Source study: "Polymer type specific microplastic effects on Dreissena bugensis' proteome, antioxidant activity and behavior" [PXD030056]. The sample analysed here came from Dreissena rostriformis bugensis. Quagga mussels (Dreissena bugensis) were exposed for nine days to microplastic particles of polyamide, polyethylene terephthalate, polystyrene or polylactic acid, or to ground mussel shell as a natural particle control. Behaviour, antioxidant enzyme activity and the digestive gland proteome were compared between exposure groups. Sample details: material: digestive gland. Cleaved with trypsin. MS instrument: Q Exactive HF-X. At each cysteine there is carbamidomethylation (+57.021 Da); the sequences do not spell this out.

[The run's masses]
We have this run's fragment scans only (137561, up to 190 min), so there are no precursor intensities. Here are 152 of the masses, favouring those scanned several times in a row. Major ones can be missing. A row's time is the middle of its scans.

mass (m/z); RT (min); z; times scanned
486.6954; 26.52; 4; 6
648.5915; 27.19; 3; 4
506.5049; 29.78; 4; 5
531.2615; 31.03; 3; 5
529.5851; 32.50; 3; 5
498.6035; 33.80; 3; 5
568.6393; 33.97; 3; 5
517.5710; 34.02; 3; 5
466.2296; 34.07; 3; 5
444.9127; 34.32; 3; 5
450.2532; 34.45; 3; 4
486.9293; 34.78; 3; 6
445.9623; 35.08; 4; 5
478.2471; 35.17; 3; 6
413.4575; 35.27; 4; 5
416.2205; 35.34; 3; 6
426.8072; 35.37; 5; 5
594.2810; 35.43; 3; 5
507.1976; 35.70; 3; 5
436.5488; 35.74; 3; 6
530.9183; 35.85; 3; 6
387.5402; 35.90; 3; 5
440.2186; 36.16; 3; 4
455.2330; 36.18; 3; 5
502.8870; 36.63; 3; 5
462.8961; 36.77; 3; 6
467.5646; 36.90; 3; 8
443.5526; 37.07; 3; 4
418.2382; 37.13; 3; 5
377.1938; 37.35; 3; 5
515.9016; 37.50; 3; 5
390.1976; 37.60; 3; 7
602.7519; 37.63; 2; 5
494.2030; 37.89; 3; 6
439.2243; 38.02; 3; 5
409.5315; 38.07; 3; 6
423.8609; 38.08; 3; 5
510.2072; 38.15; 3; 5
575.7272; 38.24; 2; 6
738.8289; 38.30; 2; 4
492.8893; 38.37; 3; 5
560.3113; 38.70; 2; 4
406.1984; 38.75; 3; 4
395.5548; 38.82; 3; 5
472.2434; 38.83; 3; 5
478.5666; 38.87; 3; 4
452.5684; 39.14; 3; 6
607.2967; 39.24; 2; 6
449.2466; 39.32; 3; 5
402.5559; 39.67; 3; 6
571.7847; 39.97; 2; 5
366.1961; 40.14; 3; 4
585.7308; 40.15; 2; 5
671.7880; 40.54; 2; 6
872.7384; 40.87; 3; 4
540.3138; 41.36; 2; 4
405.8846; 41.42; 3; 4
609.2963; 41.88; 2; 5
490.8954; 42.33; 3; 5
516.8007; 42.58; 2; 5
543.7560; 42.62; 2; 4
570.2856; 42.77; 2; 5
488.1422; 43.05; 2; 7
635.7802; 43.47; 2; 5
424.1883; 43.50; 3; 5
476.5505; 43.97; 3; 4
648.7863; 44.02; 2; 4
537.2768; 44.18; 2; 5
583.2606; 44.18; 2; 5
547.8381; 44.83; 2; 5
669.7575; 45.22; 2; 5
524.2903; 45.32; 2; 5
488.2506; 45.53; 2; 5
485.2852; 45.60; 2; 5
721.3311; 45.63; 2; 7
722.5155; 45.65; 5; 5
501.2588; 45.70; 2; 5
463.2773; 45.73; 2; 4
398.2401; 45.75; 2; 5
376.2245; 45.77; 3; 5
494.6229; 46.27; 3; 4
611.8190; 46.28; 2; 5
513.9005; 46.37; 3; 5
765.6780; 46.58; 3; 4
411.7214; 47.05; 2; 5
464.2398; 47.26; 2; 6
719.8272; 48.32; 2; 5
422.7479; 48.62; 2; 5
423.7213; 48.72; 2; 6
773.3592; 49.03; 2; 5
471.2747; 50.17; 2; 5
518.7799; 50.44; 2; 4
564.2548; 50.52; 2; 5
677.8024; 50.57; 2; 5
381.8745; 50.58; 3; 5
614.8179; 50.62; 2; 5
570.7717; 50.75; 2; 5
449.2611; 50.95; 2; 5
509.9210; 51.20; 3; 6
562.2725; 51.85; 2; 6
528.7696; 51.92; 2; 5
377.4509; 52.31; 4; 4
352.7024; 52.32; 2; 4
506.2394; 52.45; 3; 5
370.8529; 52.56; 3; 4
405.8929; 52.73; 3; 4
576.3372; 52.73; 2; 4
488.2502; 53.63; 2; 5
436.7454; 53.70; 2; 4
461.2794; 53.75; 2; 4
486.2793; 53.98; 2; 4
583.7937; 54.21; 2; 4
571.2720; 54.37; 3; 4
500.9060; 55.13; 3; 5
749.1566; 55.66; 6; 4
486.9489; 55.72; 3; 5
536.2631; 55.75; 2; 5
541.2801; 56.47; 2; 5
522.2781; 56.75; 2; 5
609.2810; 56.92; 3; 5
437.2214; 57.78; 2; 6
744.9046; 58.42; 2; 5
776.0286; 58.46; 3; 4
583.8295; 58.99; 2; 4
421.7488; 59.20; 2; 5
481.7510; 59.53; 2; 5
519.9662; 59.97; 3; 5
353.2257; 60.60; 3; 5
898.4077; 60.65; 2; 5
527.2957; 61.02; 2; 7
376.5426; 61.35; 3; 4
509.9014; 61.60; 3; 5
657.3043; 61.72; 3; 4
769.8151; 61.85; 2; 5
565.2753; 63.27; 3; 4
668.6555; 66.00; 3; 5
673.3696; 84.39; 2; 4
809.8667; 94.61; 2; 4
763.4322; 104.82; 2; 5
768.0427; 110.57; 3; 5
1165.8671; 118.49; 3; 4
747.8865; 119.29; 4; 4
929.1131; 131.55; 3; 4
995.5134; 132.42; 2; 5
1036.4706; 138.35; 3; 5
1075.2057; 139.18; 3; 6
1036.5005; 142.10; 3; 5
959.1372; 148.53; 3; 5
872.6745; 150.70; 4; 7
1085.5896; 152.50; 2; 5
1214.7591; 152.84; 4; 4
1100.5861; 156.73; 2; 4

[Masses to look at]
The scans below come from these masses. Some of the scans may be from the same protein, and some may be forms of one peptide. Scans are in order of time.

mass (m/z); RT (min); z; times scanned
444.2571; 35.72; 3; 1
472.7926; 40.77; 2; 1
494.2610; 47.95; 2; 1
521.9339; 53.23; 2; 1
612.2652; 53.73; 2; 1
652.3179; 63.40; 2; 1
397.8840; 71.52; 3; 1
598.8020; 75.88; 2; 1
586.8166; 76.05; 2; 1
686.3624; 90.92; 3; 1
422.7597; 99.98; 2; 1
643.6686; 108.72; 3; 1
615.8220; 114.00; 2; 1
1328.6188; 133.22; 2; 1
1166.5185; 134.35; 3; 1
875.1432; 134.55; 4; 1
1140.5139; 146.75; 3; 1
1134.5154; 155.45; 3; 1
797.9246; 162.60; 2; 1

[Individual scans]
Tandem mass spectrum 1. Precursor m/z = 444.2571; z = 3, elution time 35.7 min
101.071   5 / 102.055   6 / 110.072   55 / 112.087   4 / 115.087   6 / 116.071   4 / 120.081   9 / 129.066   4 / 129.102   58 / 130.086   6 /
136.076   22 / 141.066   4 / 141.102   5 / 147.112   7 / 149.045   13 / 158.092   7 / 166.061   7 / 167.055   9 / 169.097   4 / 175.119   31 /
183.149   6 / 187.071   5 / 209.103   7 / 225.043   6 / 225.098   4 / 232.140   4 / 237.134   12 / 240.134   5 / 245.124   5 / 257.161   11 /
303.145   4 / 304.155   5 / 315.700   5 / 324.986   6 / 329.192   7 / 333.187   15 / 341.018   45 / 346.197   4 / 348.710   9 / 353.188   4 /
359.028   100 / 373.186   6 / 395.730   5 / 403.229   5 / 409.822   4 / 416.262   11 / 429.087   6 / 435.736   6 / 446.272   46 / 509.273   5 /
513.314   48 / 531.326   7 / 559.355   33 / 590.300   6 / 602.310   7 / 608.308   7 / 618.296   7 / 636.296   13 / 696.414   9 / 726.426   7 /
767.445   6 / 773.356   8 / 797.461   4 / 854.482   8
Leading candidate: VHQKDPIPAVAR
Probability: 0.90
Source protein: U-box domain-containing protein (DPMN_008798, A0A9D4MYU1, Dreissena polymorpha)
Peak identities: 101.071 (imm(Q)) | 110.072 (imm(H)) | 112.087 (imm(R-NH3)) | 158.092 (y1-NH3) | 175.119 (y1) | 237.134 (b2) | 257.161 (y5^2+) | 353.188 (b6^2+) | 416.262 (y4) | 513.314 (y5) | 590.300 (b5-H2O)

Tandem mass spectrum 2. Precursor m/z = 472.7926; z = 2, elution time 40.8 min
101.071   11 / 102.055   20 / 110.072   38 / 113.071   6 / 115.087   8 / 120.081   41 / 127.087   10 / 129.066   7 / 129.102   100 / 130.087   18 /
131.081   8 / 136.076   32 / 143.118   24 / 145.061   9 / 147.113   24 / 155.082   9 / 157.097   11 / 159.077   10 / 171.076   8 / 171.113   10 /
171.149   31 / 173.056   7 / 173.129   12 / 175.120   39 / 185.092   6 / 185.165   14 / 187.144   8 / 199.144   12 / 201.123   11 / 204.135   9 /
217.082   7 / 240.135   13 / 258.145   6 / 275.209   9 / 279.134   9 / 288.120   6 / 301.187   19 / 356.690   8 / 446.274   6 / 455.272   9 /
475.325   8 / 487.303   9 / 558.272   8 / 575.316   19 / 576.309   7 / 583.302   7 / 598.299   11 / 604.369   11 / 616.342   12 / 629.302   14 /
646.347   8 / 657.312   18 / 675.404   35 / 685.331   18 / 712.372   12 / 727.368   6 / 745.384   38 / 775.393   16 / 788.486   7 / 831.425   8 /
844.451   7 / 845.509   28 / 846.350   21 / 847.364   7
Leading candidate: VGIAESLKK
Probability: 0.99
Source protein: U-box domain-containing protein (DPMN_008798, A0A9D4MYU1, Dreissena polymorpha)
Peak identities: 102.055 (imm(E)) | 129.102 (a2) | 130.087 (y1-NH3) | 147.113 (y1) | 157.097 (b2) | 275.209 (y2) | 288.120 (internal AES) | 475.325 (y4) | 604.369 (y5) | 675.404 (y6) | 788.486 (y7) | 845.509 (y8)

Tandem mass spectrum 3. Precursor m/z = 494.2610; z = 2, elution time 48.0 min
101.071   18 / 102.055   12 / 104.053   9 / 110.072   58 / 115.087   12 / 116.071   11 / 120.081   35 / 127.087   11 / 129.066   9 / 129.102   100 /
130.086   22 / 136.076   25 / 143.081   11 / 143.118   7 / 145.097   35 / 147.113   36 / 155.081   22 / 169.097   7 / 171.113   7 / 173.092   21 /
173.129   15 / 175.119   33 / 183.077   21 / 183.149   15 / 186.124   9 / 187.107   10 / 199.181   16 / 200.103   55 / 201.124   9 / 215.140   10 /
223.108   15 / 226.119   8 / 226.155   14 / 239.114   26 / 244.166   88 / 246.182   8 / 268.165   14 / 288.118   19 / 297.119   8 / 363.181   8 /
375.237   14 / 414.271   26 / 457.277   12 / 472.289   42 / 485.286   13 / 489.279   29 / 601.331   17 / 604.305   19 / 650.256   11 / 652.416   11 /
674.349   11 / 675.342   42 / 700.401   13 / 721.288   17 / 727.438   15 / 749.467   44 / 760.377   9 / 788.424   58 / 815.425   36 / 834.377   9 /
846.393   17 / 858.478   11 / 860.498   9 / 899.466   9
Leading candidate: TADVEPLSR
Probability: 0.99
Source protein: Guanine nucleotide-binding protein subunit beta (DPMN_124226, A0A9D4GV91, Dreissena polymorpha)
Peak identities: 102.055 (imm(E)) | 145.097 (a2) | 155.081 (b2-H2O) | 173.092 (b2) | 175.119 (y1) | 288.118 (b3) | 375.237 (y3) | 472.289 (y4) | 601.331 (y5) | 700.401 (y6) | 815.425 (y7)

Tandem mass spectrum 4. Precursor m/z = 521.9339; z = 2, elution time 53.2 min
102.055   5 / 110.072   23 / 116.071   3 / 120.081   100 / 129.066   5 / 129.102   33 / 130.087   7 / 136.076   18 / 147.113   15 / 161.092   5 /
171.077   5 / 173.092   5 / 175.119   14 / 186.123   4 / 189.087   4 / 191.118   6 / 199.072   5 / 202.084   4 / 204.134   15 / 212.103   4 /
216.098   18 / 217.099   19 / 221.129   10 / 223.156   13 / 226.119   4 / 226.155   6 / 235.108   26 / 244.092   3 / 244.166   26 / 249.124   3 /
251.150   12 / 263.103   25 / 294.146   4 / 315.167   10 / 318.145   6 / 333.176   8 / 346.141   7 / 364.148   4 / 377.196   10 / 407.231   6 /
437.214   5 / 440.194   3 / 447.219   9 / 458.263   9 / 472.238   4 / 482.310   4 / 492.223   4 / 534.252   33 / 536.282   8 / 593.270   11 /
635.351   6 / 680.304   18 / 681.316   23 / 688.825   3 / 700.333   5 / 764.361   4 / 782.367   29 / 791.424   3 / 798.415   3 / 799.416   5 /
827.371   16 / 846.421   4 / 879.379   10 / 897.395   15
Leading candidate: no peptide assigned

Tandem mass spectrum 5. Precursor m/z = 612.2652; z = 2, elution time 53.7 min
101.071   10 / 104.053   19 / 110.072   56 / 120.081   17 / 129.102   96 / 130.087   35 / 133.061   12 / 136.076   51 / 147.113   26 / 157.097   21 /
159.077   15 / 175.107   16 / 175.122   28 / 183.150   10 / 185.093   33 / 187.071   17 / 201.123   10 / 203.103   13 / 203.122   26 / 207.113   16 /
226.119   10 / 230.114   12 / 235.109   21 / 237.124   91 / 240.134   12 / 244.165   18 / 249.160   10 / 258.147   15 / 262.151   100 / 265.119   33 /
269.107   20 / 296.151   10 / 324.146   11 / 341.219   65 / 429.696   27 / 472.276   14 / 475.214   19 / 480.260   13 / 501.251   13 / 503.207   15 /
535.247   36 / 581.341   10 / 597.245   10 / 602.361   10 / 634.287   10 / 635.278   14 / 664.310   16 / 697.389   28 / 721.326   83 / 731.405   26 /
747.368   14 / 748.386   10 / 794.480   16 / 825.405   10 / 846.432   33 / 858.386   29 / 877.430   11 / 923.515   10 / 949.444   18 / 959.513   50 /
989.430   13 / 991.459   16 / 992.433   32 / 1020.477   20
Leading candidate: YAMHWASDSR
Probability: 0.99
Source protein: Guanine nucleotide-binding protein subunit beta (DPMN_124226, A0A9D4GV91, Dreissena polymorpha)
Peak identities: 104.053 (imm(M)) | 110.072 (imm(H)) | 136.076 (imm(Y)) | 175.122 (y1) | 207.113 (a2) | 235.109 (b2) | 262.151 (y2) | 429.696 (y7^2+) | 475.214 (a4) | 503.207 (b4) | 535.247 (y5) | 721.326 (y6) | 858.386 (y7) | 989.430 (y8)

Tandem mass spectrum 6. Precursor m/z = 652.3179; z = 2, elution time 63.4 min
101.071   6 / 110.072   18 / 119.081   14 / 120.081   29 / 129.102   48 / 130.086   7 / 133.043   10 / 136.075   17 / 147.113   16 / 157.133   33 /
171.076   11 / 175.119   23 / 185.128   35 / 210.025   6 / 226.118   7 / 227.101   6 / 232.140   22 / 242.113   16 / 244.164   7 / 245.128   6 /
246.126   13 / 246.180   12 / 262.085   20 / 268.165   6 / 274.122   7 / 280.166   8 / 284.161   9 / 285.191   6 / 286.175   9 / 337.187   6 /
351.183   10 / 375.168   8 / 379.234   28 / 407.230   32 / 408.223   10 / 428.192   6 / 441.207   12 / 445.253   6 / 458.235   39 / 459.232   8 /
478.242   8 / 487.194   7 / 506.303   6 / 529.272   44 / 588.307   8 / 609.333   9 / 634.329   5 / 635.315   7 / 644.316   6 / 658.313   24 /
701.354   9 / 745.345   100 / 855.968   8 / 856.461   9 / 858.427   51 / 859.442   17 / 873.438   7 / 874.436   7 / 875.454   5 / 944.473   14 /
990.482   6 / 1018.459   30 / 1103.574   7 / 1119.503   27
Leading candidate: ALTCLSEAPEGR
Probability: 0.99
Source protein: U-box domain-containing protein (DPMN_008798, A0A9D4MYU1, Dreissena polymorpha)
Peak identities: 133.043 (imm(C(cam))) | 157.133 (a2) | 175.119 (y1) | 185.128 (b2) | 227.101 (internal PE) | 232.140 (y2) | 246.126 (internal CL-CO) | 262.085 (internal TC) | 268.165 (b3-H2O) | 274.122 (internal CL) | 286.175 (b3) | 375.168 (internal LTC) | 428.192 (b4-H2O) | 441.207 (y4-NH3) | 458.235 (y4) | 529.272 (y5) | 658.313 (y6) | 745.345 (y7) | 858.427 (y8) | 1018.459 (y9) | 1119.503 (y10)

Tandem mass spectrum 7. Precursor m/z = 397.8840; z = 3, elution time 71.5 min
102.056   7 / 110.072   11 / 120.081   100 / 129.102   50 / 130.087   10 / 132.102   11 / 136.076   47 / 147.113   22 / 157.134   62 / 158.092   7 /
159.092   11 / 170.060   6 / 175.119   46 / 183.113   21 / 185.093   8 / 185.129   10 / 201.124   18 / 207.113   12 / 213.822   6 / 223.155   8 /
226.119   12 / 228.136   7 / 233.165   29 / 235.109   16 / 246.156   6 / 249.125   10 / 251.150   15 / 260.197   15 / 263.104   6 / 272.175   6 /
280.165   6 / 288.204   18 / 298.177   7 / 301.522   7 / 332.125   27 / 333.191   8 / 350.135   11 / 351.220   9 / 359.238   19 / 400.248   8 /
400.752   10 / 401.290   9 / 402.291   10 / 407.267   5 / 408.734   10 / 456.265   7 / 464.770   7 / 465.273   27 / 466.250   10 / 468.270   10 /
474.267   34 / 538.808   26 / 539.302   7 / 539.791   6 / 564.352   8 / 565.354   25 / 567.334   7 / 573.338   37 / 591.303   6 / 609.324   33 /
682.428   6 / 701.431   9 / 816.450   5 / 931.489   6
Leading candidate: LFDDKVDIAR
Probability: 0.99
Source protein: U-box domain-containing protein (DPMN_008798, A0A9D4MYU1, Dreissena polymorpha)
Peak identities: 120.081 (imm(F)) | 158.092 (y1-NH3) | 175.119 (y1) | 233.165 (a2) | 246.156 (y2) | 351.220 (y6^2+) | 359.238 (y3) | 408.734 (y7^2+) | 456.265 (y4-H2O) | 466.250 (y8^2+) | 474.267 (y4) | 573.338 (y5) | 701.431 (y6) | 816.450 (y7) | 931.489 (y8)

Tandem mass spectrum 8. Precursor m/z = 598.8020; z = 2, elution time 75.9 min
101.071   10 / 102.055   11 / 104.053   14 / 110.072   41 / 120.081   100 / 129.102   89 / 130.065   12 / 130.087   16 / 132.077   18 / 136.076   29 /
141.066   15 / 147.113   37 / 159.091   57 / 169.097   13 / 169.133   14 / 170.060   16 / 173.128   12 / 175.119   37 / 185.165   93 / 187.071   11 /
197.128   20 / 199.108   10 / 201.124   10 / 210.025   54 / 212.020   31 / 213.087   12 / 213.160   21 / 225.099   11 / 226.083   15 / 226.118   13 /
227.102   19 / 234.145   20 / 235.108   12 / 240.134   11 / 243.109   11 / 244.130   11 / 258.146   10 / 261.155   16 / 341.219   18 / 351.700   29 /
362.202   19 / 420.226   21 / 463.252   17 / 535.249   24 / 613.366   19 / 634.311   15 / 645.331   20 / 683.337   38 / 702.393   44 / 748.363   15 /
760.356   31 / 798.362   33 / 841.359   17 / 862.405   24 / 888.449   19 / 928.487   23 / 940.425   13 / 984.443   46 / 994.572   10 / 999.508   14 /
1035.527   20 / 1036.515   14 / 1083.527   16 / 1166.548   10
Leading candidate: IVWDGYTTNK
Probability: 0.99
Source protein: Guanine nucleotide-binding protein subunit beta (DPMN_124226, A0A9D4GV91, Dreissena polymorpha)
Peak identities: 129.102 (y1-H2O) | 130.087 (y1-NH3) | 136.076 (imm(Y)) | 147.113 (y1) | 159.091 (imm(W)) | 185.165 (a2) | 213.160 (b2) | 244.130 (y2-NH3) | 261.155 (y2) | 362.202 (y3) | 463.252 (y4) | 683.337 (y6) | 798.362 (y7) | 984.443 (y8) | 1083.527 (y9)

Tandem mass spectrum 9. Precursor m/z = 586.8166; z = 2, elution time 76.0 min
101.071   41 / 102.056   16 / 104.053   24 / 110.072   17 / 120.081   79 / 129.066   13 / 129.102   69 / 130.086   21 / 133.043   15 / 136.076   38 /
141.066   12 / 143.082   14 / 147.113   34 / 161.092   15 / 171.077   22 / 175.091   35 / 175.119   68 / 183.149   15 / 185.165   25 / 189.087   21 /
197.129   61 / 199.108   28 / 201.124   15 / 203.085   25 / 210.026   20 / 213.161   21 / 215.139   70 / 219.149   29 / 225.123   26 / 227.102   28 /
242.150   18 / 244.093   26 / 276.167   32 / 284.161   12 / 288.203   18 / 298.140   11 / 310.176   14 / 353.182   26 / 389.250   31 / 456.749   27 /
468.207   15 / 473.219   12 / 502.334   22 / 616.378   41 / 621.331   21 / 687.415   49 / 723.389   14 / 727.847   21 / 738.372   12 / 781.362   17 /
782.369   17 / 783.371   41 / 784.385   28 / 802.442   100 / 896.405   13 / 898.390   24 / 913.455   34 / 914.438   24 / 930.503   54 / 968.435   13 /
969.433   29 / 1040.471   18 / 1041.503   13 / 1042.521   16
Leading candidate: ELQDANLLTR
Probability: 0.99
Source protein: U-box domain-containing protein (DPMN_008798, A0A9D4MYU1, Dreissena polymorpha)
Peak identities: 101.071 (imm(Q)) | 102.056 (a1) | 175.119 (y1) | 215.139 (a2) | 225.123 (b2-H2O) | 276.167 (y2) | 353.182 (b3-H2O) | 389.250 (y3) | 456.749 (y8-H2O^2+) | 468.207 (b4-H2O) | 502.334 (y4) | 616.378 (y5) | 687.415 (y6) | 784.385 (b7) | 802.442 (y7) | 930.503 (y8)

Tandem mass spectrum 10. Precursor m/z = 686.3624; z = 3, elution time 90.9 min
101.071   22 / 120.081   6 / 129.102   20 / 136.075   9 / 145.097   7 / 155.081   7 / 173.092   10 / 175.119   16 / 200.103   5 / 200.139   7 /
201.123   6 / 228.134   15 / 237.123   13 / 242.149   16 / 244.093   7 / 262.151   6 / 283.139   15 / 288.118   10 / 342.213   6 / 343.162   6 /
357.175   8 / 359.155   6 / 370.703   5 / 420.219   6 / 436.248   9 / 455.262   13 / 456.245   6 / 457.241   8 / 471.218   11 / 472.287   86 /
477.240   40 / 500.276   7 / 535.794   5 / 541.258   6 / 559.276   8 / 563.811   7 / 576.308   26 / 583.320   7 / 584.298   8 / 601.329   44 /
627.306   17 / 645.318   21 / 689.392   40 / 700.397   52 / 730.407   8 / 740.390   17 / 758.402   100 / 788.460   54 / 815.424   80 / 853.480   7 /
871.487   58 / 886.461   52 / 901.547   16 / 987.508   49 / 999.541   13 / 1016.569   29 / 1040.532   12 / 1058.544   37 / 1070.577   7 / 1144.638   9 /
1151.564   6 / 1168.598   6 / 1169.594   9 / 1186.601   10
Compared with scan 3, this peptide measures about 1069.56 Da heavier. Recurring here: that scan's y1, y4, y5, y6 and y7.
Leading candidate: KAAADTSLIQATADVEPLSR
Probability: 0.90
Source protein: Guanine nucleotide-binding protein subunit beta (DPMN_124226, A0A9D4GV91, Dreissena polymorpha)
Peak identities: 101.071 (imm(Q)) | 145.097 (internal AT-CO) | 155.081 (internal AT-H2O) | 173.092 (internal AT) | 175.119 (y1) | 200.103 (internal QA) | 200.139 (b2) | 201.123 (internal SL) | 228.134 (y4-NH3^2+) | 242.149 (internal IQ) | 262.151 (y2) | 288.118 (internal ADT) | 342.213 (b4) | 359.155 (internal AADT) | 370.703 (b8-H2O^2+) | 436.248 (b9^2+) | 455.262 (y4-NH3) | 457.241 (b5) | 472.287 (y4) | 500.276 (b10^2+) | 535.794 (b11^2+) | 541.258 (b6-NH3) | 583.320 (y5-H2O) | 584.298 (y5-NH3) | 601.329 (y5) | 627.306 (b7-H2O) | 645.318 (b7) | 700.397 (y6) | 730.407 (a8) | 740.390 (b8-H2O) | 758.402 (b8) | 815.424 (y7) | 853.480 (b9-H2O) | 871.487 (b9) | 886.461 (y8) | 987.508 (y9) | 999.541 (b10) | 1040.532 (y10-H2O) | 1058.544 (y10) | 1070.577 (b11) | 1168.598 (y11-H2O) | 1169.594 (y11-H2O 13C) | 1186.601 (y11)
Likely co-fragmented peptide: AGVQDIVLVGGSTR (2+, m/z 686.38): 420.219 (y4) | 471.218 (b5) | 477.240 (y5) | 576.308 (y6) | 689.392 (y7) | 788.460 (y8) | 901.547 (y9) | 1016.569 (y10)

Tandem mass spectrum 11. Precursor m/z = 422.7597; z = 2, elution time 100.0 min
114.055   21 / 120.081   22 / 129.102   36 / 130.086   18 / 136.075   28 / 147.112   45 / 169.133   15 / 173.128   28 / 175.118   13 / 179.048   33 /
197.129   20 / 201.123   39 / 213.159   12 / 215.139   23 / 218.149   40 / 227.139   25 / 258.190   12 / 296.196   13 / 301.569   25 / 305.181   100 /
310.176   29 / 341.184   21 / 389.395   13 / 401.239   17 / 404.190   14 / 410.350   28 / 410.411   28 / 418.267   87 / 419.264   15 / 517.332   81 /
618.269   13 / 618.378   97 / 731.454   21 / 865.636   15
Leading candidate: [Acetyl]-ALTVISAK
Probability: 0.99
Source protein: U-box domain-containing protein (DPMN_008798, A0A9D4MYU1, Dreissena polymorpha)
Peak identities: 114.055 (b1) | 129.102 (y1-H2O) | 130.086 (y1-NH3) | 147.112 (y1) | 197.129 (internal LT-H2O) | 201.123 (y2-NH3) | 213.159 (internal VI) | 215.139 (internal LT) | 218.149 (y2) | 227.139 (b2) | 305.181 (y3) | 310.176 (b3-H2O) | 401.239 (y4-NH3) | 418.267 (y4) | 517.332 (y5) | 618.378 (y6)

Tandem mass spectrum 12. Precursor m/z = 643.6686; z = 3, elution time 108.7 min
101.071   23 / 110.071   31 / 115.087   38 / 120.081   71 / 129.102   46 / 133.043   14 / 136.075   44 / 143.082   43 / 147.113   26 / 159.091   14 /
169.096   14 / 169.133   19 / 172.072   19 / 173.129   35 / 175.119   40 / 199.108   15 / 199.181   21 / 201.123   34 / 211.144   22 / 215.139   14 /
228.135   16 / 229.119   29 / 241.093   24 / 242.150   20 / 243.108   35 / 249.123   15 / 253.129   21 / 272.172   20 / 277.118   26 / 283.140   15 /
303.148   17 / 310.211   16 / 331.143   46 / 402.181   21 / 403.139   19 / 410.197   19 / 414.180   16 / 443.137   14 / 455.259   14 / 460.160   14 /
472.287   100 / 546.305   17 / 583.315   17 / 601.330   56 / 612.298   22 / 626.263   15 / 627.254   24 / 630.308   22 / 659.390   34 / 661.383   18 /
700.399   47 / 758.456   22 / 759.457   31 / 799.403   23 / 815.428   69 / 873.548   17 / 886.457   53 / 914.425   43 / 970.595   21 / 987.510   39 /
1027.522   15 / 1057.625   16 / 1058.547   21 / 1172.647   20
Against scan 10, the neutral mass is about 128.08 Da lighter. Shared peaks include scan 10's y1, y4, y5, y6, y7, y8, y9 and y10. Shifted by that mass: that scan's b8 to 630.308 (b7 here).
Leading candidate: AAADTSLIQATADVEPLSR
Probability: 0.99
Source protein: Guanine nucleotide-binding protein subunit beta (DPMN_124226, A0A9D4GV91, Dreissena polymorpha)
Peak identities: 101.071 (imm(Q)) | 115.087 (a2) | 143.082 (b2) | 175.119 (y1) | 228.135 (y4-NH3^2+) | 455.259 (y4-NH3) | 472.287 (y4) | 583.315 (y5-H2O) | 601.330 (y5) | 612.298 (b7-H2O) | 630.308 (b7) | 700.399 (y6) | 815.428 (y7) | 886.457 (y8) | 987.510 (y9) | 1058.547 (y10)

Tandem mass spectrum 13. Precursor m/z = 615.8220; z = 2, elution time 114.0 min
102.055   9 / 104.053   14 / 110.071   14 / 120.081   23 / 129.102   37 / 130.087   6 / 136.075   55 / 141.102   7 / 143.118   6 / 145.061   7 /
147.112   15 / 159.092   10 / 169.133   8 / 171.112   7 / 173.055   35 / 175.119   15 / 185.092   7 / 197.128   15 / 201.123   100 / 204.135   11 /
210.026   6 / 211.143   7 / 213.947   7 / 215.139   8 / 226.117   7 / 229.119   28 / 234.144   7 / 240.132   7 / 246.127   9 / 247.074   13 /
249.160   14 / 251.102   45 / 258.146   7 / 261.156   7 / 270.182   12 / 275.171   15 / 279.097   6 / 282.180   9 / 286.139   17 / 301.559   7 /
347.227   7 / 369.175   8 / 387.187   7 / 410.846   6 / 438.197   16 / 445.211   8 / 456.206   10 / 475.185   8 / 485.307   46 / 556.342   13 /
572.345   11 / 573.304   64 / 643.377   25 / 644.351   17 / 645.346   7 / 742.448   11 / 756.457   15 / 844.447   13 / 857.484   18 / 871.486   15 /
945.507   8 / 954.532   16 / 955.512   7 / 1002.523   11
Leading candidate: DIMDLSAPLAGK
Probability: 0.99
Source protein: U-box domain-containing protein (DPMN_008798, A0A9D4MYU1, Dreissena polymorpha)
Peak identities: 104.053 (imm(M)) | 129.102 (y1-H2O) | 130.087 (y1-NH3) | 147.112 (y1) | 201.123 (a2) | 204.135 (y2) | 229.119 (b2) | 258.146 (y3-NH3) | 275.171 (y3) | 282.180 (internal APL) | 387.187 (internal DLSA) | 475.185 (b4) | 485.307 (y5) | 556.342 (y6) | 643.377 (y7) | 756.457 (y8) | 871.486 (y9) | 1002.523 (y10)

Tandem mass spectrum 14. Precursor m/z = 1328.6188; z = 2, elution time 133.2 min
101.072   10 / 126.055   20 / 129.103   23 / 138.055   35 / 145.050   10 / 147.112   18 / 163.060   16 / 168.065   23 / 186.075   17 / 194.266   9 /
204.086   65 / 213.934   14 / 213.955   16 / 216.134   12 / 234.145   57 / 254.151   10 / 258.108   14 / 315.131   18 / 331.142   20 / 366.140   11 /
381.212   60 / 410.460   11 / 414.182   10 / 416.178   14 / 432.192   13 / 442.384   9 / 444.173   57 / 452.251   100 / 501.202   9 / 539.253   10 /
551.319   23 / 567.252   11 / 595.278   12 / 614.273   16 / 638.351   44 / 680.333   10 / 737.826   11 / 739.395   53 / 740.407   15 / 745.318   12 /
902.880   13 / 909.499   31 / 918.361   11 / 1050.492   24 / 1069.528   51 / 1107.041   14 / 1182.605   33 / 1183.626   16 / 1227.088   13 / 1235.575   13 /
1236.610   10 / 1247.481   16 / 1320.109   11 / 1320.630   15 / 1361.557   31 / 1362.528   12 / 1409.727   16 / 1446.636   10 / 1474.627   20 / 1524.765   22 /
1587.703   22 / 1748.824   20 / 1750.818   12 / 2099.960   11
Leading candidate: ADQEIGMYSHDNIICGITSVAFSK
Probability: 0.99
Source protein: Guanine nucleotide-binding protein subunit beta (DPMN_124226, A0A9D4GV91, Dreissena polymorpha)
Peak identities: 101.072 (imm(Q)) | 129.103 (y1-H2O) | 147.112 (y1) | 216.134 (y2-H2O) | 234.145 (y2) | 258.108 (internal QE) | 315.131 (b3) | 331.142 (internal ICG) | 381.212 (y3) | 416.178 (a4) | 432.192 (internal CGIT) | 444.173 (b4) | 452.251 (y4) | 539.253 (b5-H2O) | 551.319 (y5) | 614.273 (b6) | 638.351 (y6) | 737.826 (b13^2+) | 739.395 (y7) | 745.318 (b7) | 902.880 (b16^2+) | 909.499 (y9) | 1050.492 (y19^2+) | 1069.528 (y10) | 1107.041 (y20^2+) | 1182.605 (y11) | 1227.088 (y22-NH3^2+) | 1235.575 (y22^2+) | 1247.481 (b11) | 1320.109 (prec-NH3^2+) | 1361.557 (b12) | 1409.727 (y13) | 1474.627 (b13) | 1524.765 (y14) | 1587.703 (b14) | 2099.960 (y19)

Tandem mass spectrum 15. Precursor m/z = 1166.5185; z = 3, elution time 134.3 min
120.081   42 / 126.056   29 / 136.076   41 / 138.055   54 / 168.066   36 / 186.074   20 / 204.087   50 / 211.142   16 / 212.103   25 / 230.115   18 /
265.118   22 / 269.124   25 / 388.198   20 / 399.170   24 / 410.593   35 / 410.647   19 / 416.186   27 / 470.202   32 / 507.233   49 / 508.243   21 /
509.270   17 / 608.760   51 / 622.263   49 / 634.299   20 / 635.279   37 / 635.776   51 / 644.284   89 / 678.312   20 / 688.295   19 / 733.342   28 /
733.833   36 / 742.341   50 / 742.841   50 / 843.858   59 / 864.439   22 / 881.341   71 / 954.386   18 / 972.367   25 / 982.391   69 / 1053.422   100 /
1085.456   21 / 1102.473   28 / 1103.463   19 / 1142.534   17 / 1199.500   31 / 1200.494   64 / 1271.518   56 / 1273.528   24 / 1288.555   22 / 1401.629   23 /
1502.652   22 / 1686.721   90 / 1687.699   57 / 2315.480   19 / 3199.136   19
Leading candidate: QTFSGHESDINAITYFPNGFAFATGSDDATCR
Probability: 0.90
Source protein: Guanine nucleotide-binding protein subunit beta (DPMN_124226, A0A9D4GV91, Dreissena polymorpha)
Peak identities: 120.081 (imm(F)) | 136.076 (imm(Y)) | 212.103 (b2-H2O) | 230.115 (b2) | 265.118 (internal TY) | 269.124 (internal PNG) | 507.233 (y4) | 608.760 (b11^2+) | 622.263 (y5) | 634.299 (internal PNGFAF) | 635.279 (b12-H2O^2+) | 635.776 (b12-NH3^2+) | 644.284 (b12^2+) | 742.341 (b14-H2O^2+) | 742.841 (b14-NH3^2+) | 843.858 (y16^2+) | 881.341 (y8) | 972.367 (b9-NH3) | 982.391 (y9) | 1053.422 (y10) | 1085.456 (b10-NH3) | 1102.473 (b10) | 1199.500 (b11-NH3) | 1200.494 (y11) | 1271.518 (y12) | 1686.721 (y16)

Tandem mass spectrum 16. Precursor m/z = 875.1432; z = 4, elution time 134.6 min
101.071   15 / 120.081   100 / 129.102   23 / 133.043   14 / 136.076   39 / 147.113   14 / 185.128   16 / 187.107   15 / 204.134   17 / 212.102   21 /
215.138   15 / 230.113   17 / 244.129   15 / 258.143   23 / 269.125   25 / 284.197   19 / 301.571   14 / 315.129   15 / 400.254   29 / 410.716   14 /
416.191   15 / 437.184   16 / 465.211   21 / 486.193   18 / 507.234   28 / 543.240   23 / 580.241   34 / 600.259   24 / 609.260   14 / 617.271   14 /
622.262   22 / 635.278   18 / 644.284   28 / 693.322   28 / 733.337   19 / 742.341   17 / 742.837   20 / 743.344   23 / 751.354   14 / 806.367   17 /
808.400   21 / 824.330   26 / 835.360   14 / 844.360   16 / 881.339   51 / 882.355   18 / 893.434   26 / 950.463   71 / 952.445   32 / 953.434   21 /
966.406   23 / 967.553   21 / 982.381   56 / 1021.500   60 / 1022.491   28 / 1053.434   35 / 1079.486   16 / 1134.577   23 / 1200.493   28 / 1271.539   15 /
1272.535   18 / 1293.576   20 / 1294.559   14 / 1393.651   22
The same neutral mass as scan 15, in a different charge state and at about the same time. Shared peaks include scan 15's b12^2+, y4, y5, y8, y9, y10, y11 and y12.
Leading candidate: QTFSGHESDINAITYFPNGFAFATGSDDATCR
Probability: 0.90
Source protein: Guanine nucleotide-binding protein subunit beta (DPMN_124226, A0A9D4GV91, Dreissena polymorpha)
Peak identities: 101.071 (a1) | 120.081 (imm(F)) | 133.043 (imm(C(cam))) | 136.076 (imm(Y)) | 185.128 (internal AI) | 212.102 (b2-H2O) | 215.138 (internal IT) | 230.113 (b2) | 269.125 (internal PNG) | 416.191 (internal FPNG) | 486.193 (b9-H2O^2+) | 507.234 (y4) | 543.240 (b10-NH3^2+) | 600.259 (b11-NH3^2+) | 622.262 (y5) | 635.278 (b12-H2O^2+) | 644.284 (b12^2+) | 742.341 (b14-H2O^2+) | 742.837 (b14-NH3^2+) | 743.344 (b14-NH3^2+ 13C) | 751.354 (b14^2+) | 824.330 (y7) | 835.360 (y16-NH3^2+) | 881.339 (y8) | 982.381 (y9) | 1053.434 (y10) | 1200.493 (y11) | 1271.539 (y12) | 1272.535 (y12 13C)

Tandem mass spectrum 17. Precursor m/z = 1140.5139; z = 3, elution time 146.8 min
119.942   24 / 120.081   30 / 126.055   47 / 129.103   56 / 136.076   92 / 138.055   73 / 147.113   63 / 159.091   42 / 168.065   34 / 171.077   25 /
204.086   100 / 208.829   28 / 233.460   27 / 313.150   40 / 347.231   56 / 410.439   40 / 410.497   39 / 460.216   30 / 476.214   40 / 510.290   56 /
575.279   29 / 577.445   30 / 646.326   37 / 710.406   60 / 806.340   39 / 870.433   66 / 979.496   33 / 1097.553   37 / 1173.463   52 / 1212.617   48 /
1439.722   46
Leading candidate: SSWVM[Oxidation]TCAYAPSGAYVACGGLDNICSIYSLK selected as M+2
Probability: 0.80
Not ruled out: SSW[Oxidation]VMTCAYAPSGAYVACGGLDNICSIYSLK selected as M+2 0.10
The fragments leave the site open.
Source protein: Guanine nucleotide-binding protein subunit beta (DPMN_124226, A0A9D4GV91, Dreissena polymorpha)
Peak identities, taking the likeliest candidate: 129.103 (y1-H2O) | 136.076 (imm(Y)) | 147.113 (y1) | 159.091 (imm(W)) | 313.150 (internal APSG) | 347.231 (y3) | 460.216 (b4) | 476.214 (internal PSGAY) | 510.290 (y4) | 575.279 (internal PSGAYV) | 710.406 (y6) | 870.433 (y7) | 1097.553 (y9) | 1173.463 (b10) | 1212.617 (y10) | 1439.722 (y13)

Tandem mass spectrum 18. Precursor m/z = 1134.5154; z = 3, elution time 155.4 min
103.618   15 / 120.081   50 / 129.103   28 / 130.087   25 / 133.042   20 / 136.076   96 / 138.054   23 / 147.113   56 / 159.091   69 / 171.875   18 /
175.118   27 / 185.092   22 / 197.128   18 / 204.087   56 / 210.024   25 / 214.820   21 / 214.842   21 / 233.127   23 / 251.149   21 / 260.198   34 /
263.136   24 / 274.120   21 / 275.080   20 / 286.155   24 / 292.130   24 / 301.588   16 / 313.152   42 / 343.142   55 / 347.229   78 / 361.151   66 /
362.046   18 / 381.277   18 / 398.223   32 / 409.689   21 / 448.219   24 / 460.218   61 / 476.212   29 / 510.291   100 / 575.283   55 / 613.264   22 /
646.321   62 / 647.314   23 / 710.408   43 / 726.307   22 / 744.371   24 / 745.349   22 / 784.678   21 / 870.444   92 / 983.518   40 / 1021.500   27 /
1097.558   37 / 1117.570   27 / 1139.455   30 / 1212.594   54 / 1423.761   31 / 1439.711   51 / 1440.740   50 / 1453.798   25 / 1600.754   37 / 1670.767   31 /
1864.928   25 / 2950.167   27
Leading candidate: SSWVMTCAYAPSGAYVACGGLDNICSIYSLK
Probability: 0.90
Source protein: Guanine nucleotide-binding protein subunit beta (DPMN_124226, A0A9D4GV91, Dreissena polymorpha)
Peak identities: 129.103 (y1-H2O) | 130.087 (y1-NH3) | 133.042 (imm(C(cam))) | 136.076 (imm(Y)) | 147.113 (y1) | 159.091 (imm(W)) | 185.092 (internal PS) | 260.198 (y2) | 263.136 (internal YV) | 274.120 (internal SW) | 275.080 (internal CGG) | 286.155 (internal WV) | 292.130 (internal GAY) | 313.152 (internal APSG) | 343.142 (b3-H2O) | 347.229 (y3) | 361.151 (b3) | 460.218 (b4) | 476.212 (internal PSGAY) | 510.291 (y4) | 575.283 (internal PSGAYV) | 710.408 (y6) | 870.444 (y7) | 983.518 (y8) | 1097.558 (y9) | 1139.455 (b10-H2O) | 1212.594 (y10) | 1439.711 (y13) | 1670.767 (y15)

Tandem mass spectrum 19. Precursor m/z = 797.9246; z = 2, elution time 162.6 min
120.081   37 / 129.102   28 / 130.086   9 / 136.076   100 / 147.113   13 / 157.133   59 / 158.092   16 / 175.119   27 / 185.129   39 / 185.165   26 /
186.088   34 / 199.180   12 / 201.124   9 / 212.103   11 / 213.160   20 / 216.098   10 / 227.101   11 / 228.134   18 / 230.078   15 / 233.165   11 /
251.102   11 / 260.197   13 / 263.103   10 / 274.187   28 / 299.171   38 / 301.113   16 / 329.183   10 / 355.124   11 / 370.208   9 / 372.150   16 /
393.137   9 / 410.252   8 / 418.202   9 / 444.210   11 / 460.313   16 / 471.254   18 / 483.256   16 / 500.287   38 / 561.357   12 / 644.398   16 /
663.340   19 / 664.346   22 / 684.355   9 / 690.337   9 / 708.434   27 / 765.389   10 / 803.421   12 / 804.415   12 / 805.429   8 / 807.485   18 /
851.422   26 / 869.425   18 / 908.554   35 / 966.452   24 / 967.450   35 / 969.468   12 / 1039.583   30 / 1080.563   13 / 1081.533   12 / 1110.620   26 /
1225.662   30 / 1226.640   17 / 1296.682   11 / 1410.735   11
Leading candidate: ALNADAMTVFTSLLK
Probability: 0.99
Source protein: U-box domain-containing protein (DPMN_008798, A0A9D4MYU1, Dreissena polymorpha)
Peak identities: 120.081 (imm(F)) | 129.102 (y1-H2O) | 130.086 (y1-NH3) | 147.113 (y1) | 157.133 (a2) | 185.129 (b2) | 260.197 (y2) | 299.171 (b3) | 301.113 (internal NAD) | 370.208 (b4) | 372.150 (internal NADA) | 460.313 (y4) | 561.357 (y5) | 708.434 (y6) | 807.485 (y7) | 869.425 (b9-H2O) | 908.554 (y8) | 1039.583 (y9) | 1110.620 (y10) | 1225.662 (y11) | 1296.682 (y12) | 1410.735 (y13)

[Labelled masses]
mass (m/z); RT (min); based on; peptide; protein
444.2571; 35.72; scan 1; VHQKDPIPAVAR; U-box domain-containing protein (A0A9D4MYU1)
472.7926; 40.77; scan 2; VGIAESLKK; U-box domain-containing protein (A0A9D4MYU1)
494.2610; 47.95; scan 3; TADVEPLSR; Guanine nucleotide-binding protein subunit beta (A0A9D4GV91)
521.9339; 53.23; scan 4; unassigned; -
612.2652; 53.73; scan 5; YAMHWASDSR; Guanine nucleotide-binding protein subunit beta (A0A9D4GV91)
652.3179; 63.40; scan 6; ALTCLSEAPEGR; U-box domain-containing protein (A0A9D4MYU1)
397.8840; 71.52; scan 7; LFDDKVDIAR; U-box domain-containing protein (A0A9D4MYU1)
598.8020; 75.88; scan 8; IVWDGYTTNK; Guanine nucleotide-binding protein subunit beta (A0A9D4GV91)
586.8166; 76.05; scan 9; ELQDANLLTR; U-box domain-containing protein (A0A9D4MYU1)
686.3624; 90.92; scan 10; KAAADTSLIQATADVEPLSR; Guanine nucleotide-binding protein subunit beta (A0A9D4GV91)
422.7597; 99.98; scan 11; [Acetyl]-ALTVISAK; U-box domain-containing protein (A0A9D4MYU1)
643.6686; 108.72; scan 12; AAADTSLIQATADVEPLSR; Guanine nucleotide-binding protein subunit beta (A0A9D4GV91)
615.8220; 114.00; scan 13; DIMDLSAPLAGK; U-box domain-containing protein (A0A9D4MYU1)
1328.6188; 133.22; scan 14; ADQEIGMYSHDNIICGITSVAFSK; Guanine nucleotide-binding protein subunit beta (A0A9D4GV91)
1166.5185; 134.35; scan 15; QTFSGHESDINAITYFPNGFAFATGSDDATCR; Guanine nucleotide-binding protein subunit beta (A0A9D4GV91)
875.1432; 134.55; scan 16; QTFSGHESDINAITYFPNGFAFATGSDDATCR; Guanine nucleotide-binding protein subunit beta (A0A9D4GV91)
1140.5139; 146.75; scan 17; SSWVM[Oxidation]TCAYAPSGAYVACGGLDNICSIYSLK selected as M+2 (site uncertain); Guanine nucleotide-binding protein subunit beta (A0A9D4GV91)
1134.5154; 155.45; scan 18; SSWVMTCAYAPSGAYVACGGLDNICSIYSLK; Guanine nucleotide-binding protein subunit beta (A0A9D4GV91)
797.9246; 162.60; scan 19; ALNADAMTVFTSLLK; U-box domain-containing protein (A0A9D4MYU1)

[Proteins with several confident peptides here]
- Scans 1, 2, 6, 7, 9, 11, 13 and 19: 8 peptides of U-box domain-containing protein (DPMN_008798, A0A9D4MYU1, Dreissena polymorpha). These scans cover residues 2-9, 34-43, 66-74, 116-125, 184-198, 211-222, 293-304 and 316-327 of its 340 residues.
- Scans 3, 5, 8, 10, 12, 14, 15, 16, 17 and 18: 8 peptides of Guanine nucleotide-binding protein subunit beta (DPMN_124226, A0A9D4GV91, Dreissena polymorpha). These scans cover residues 24-43, 60-69, 81-90, 98-128, 221-252 and 258-281 of its 341 residues.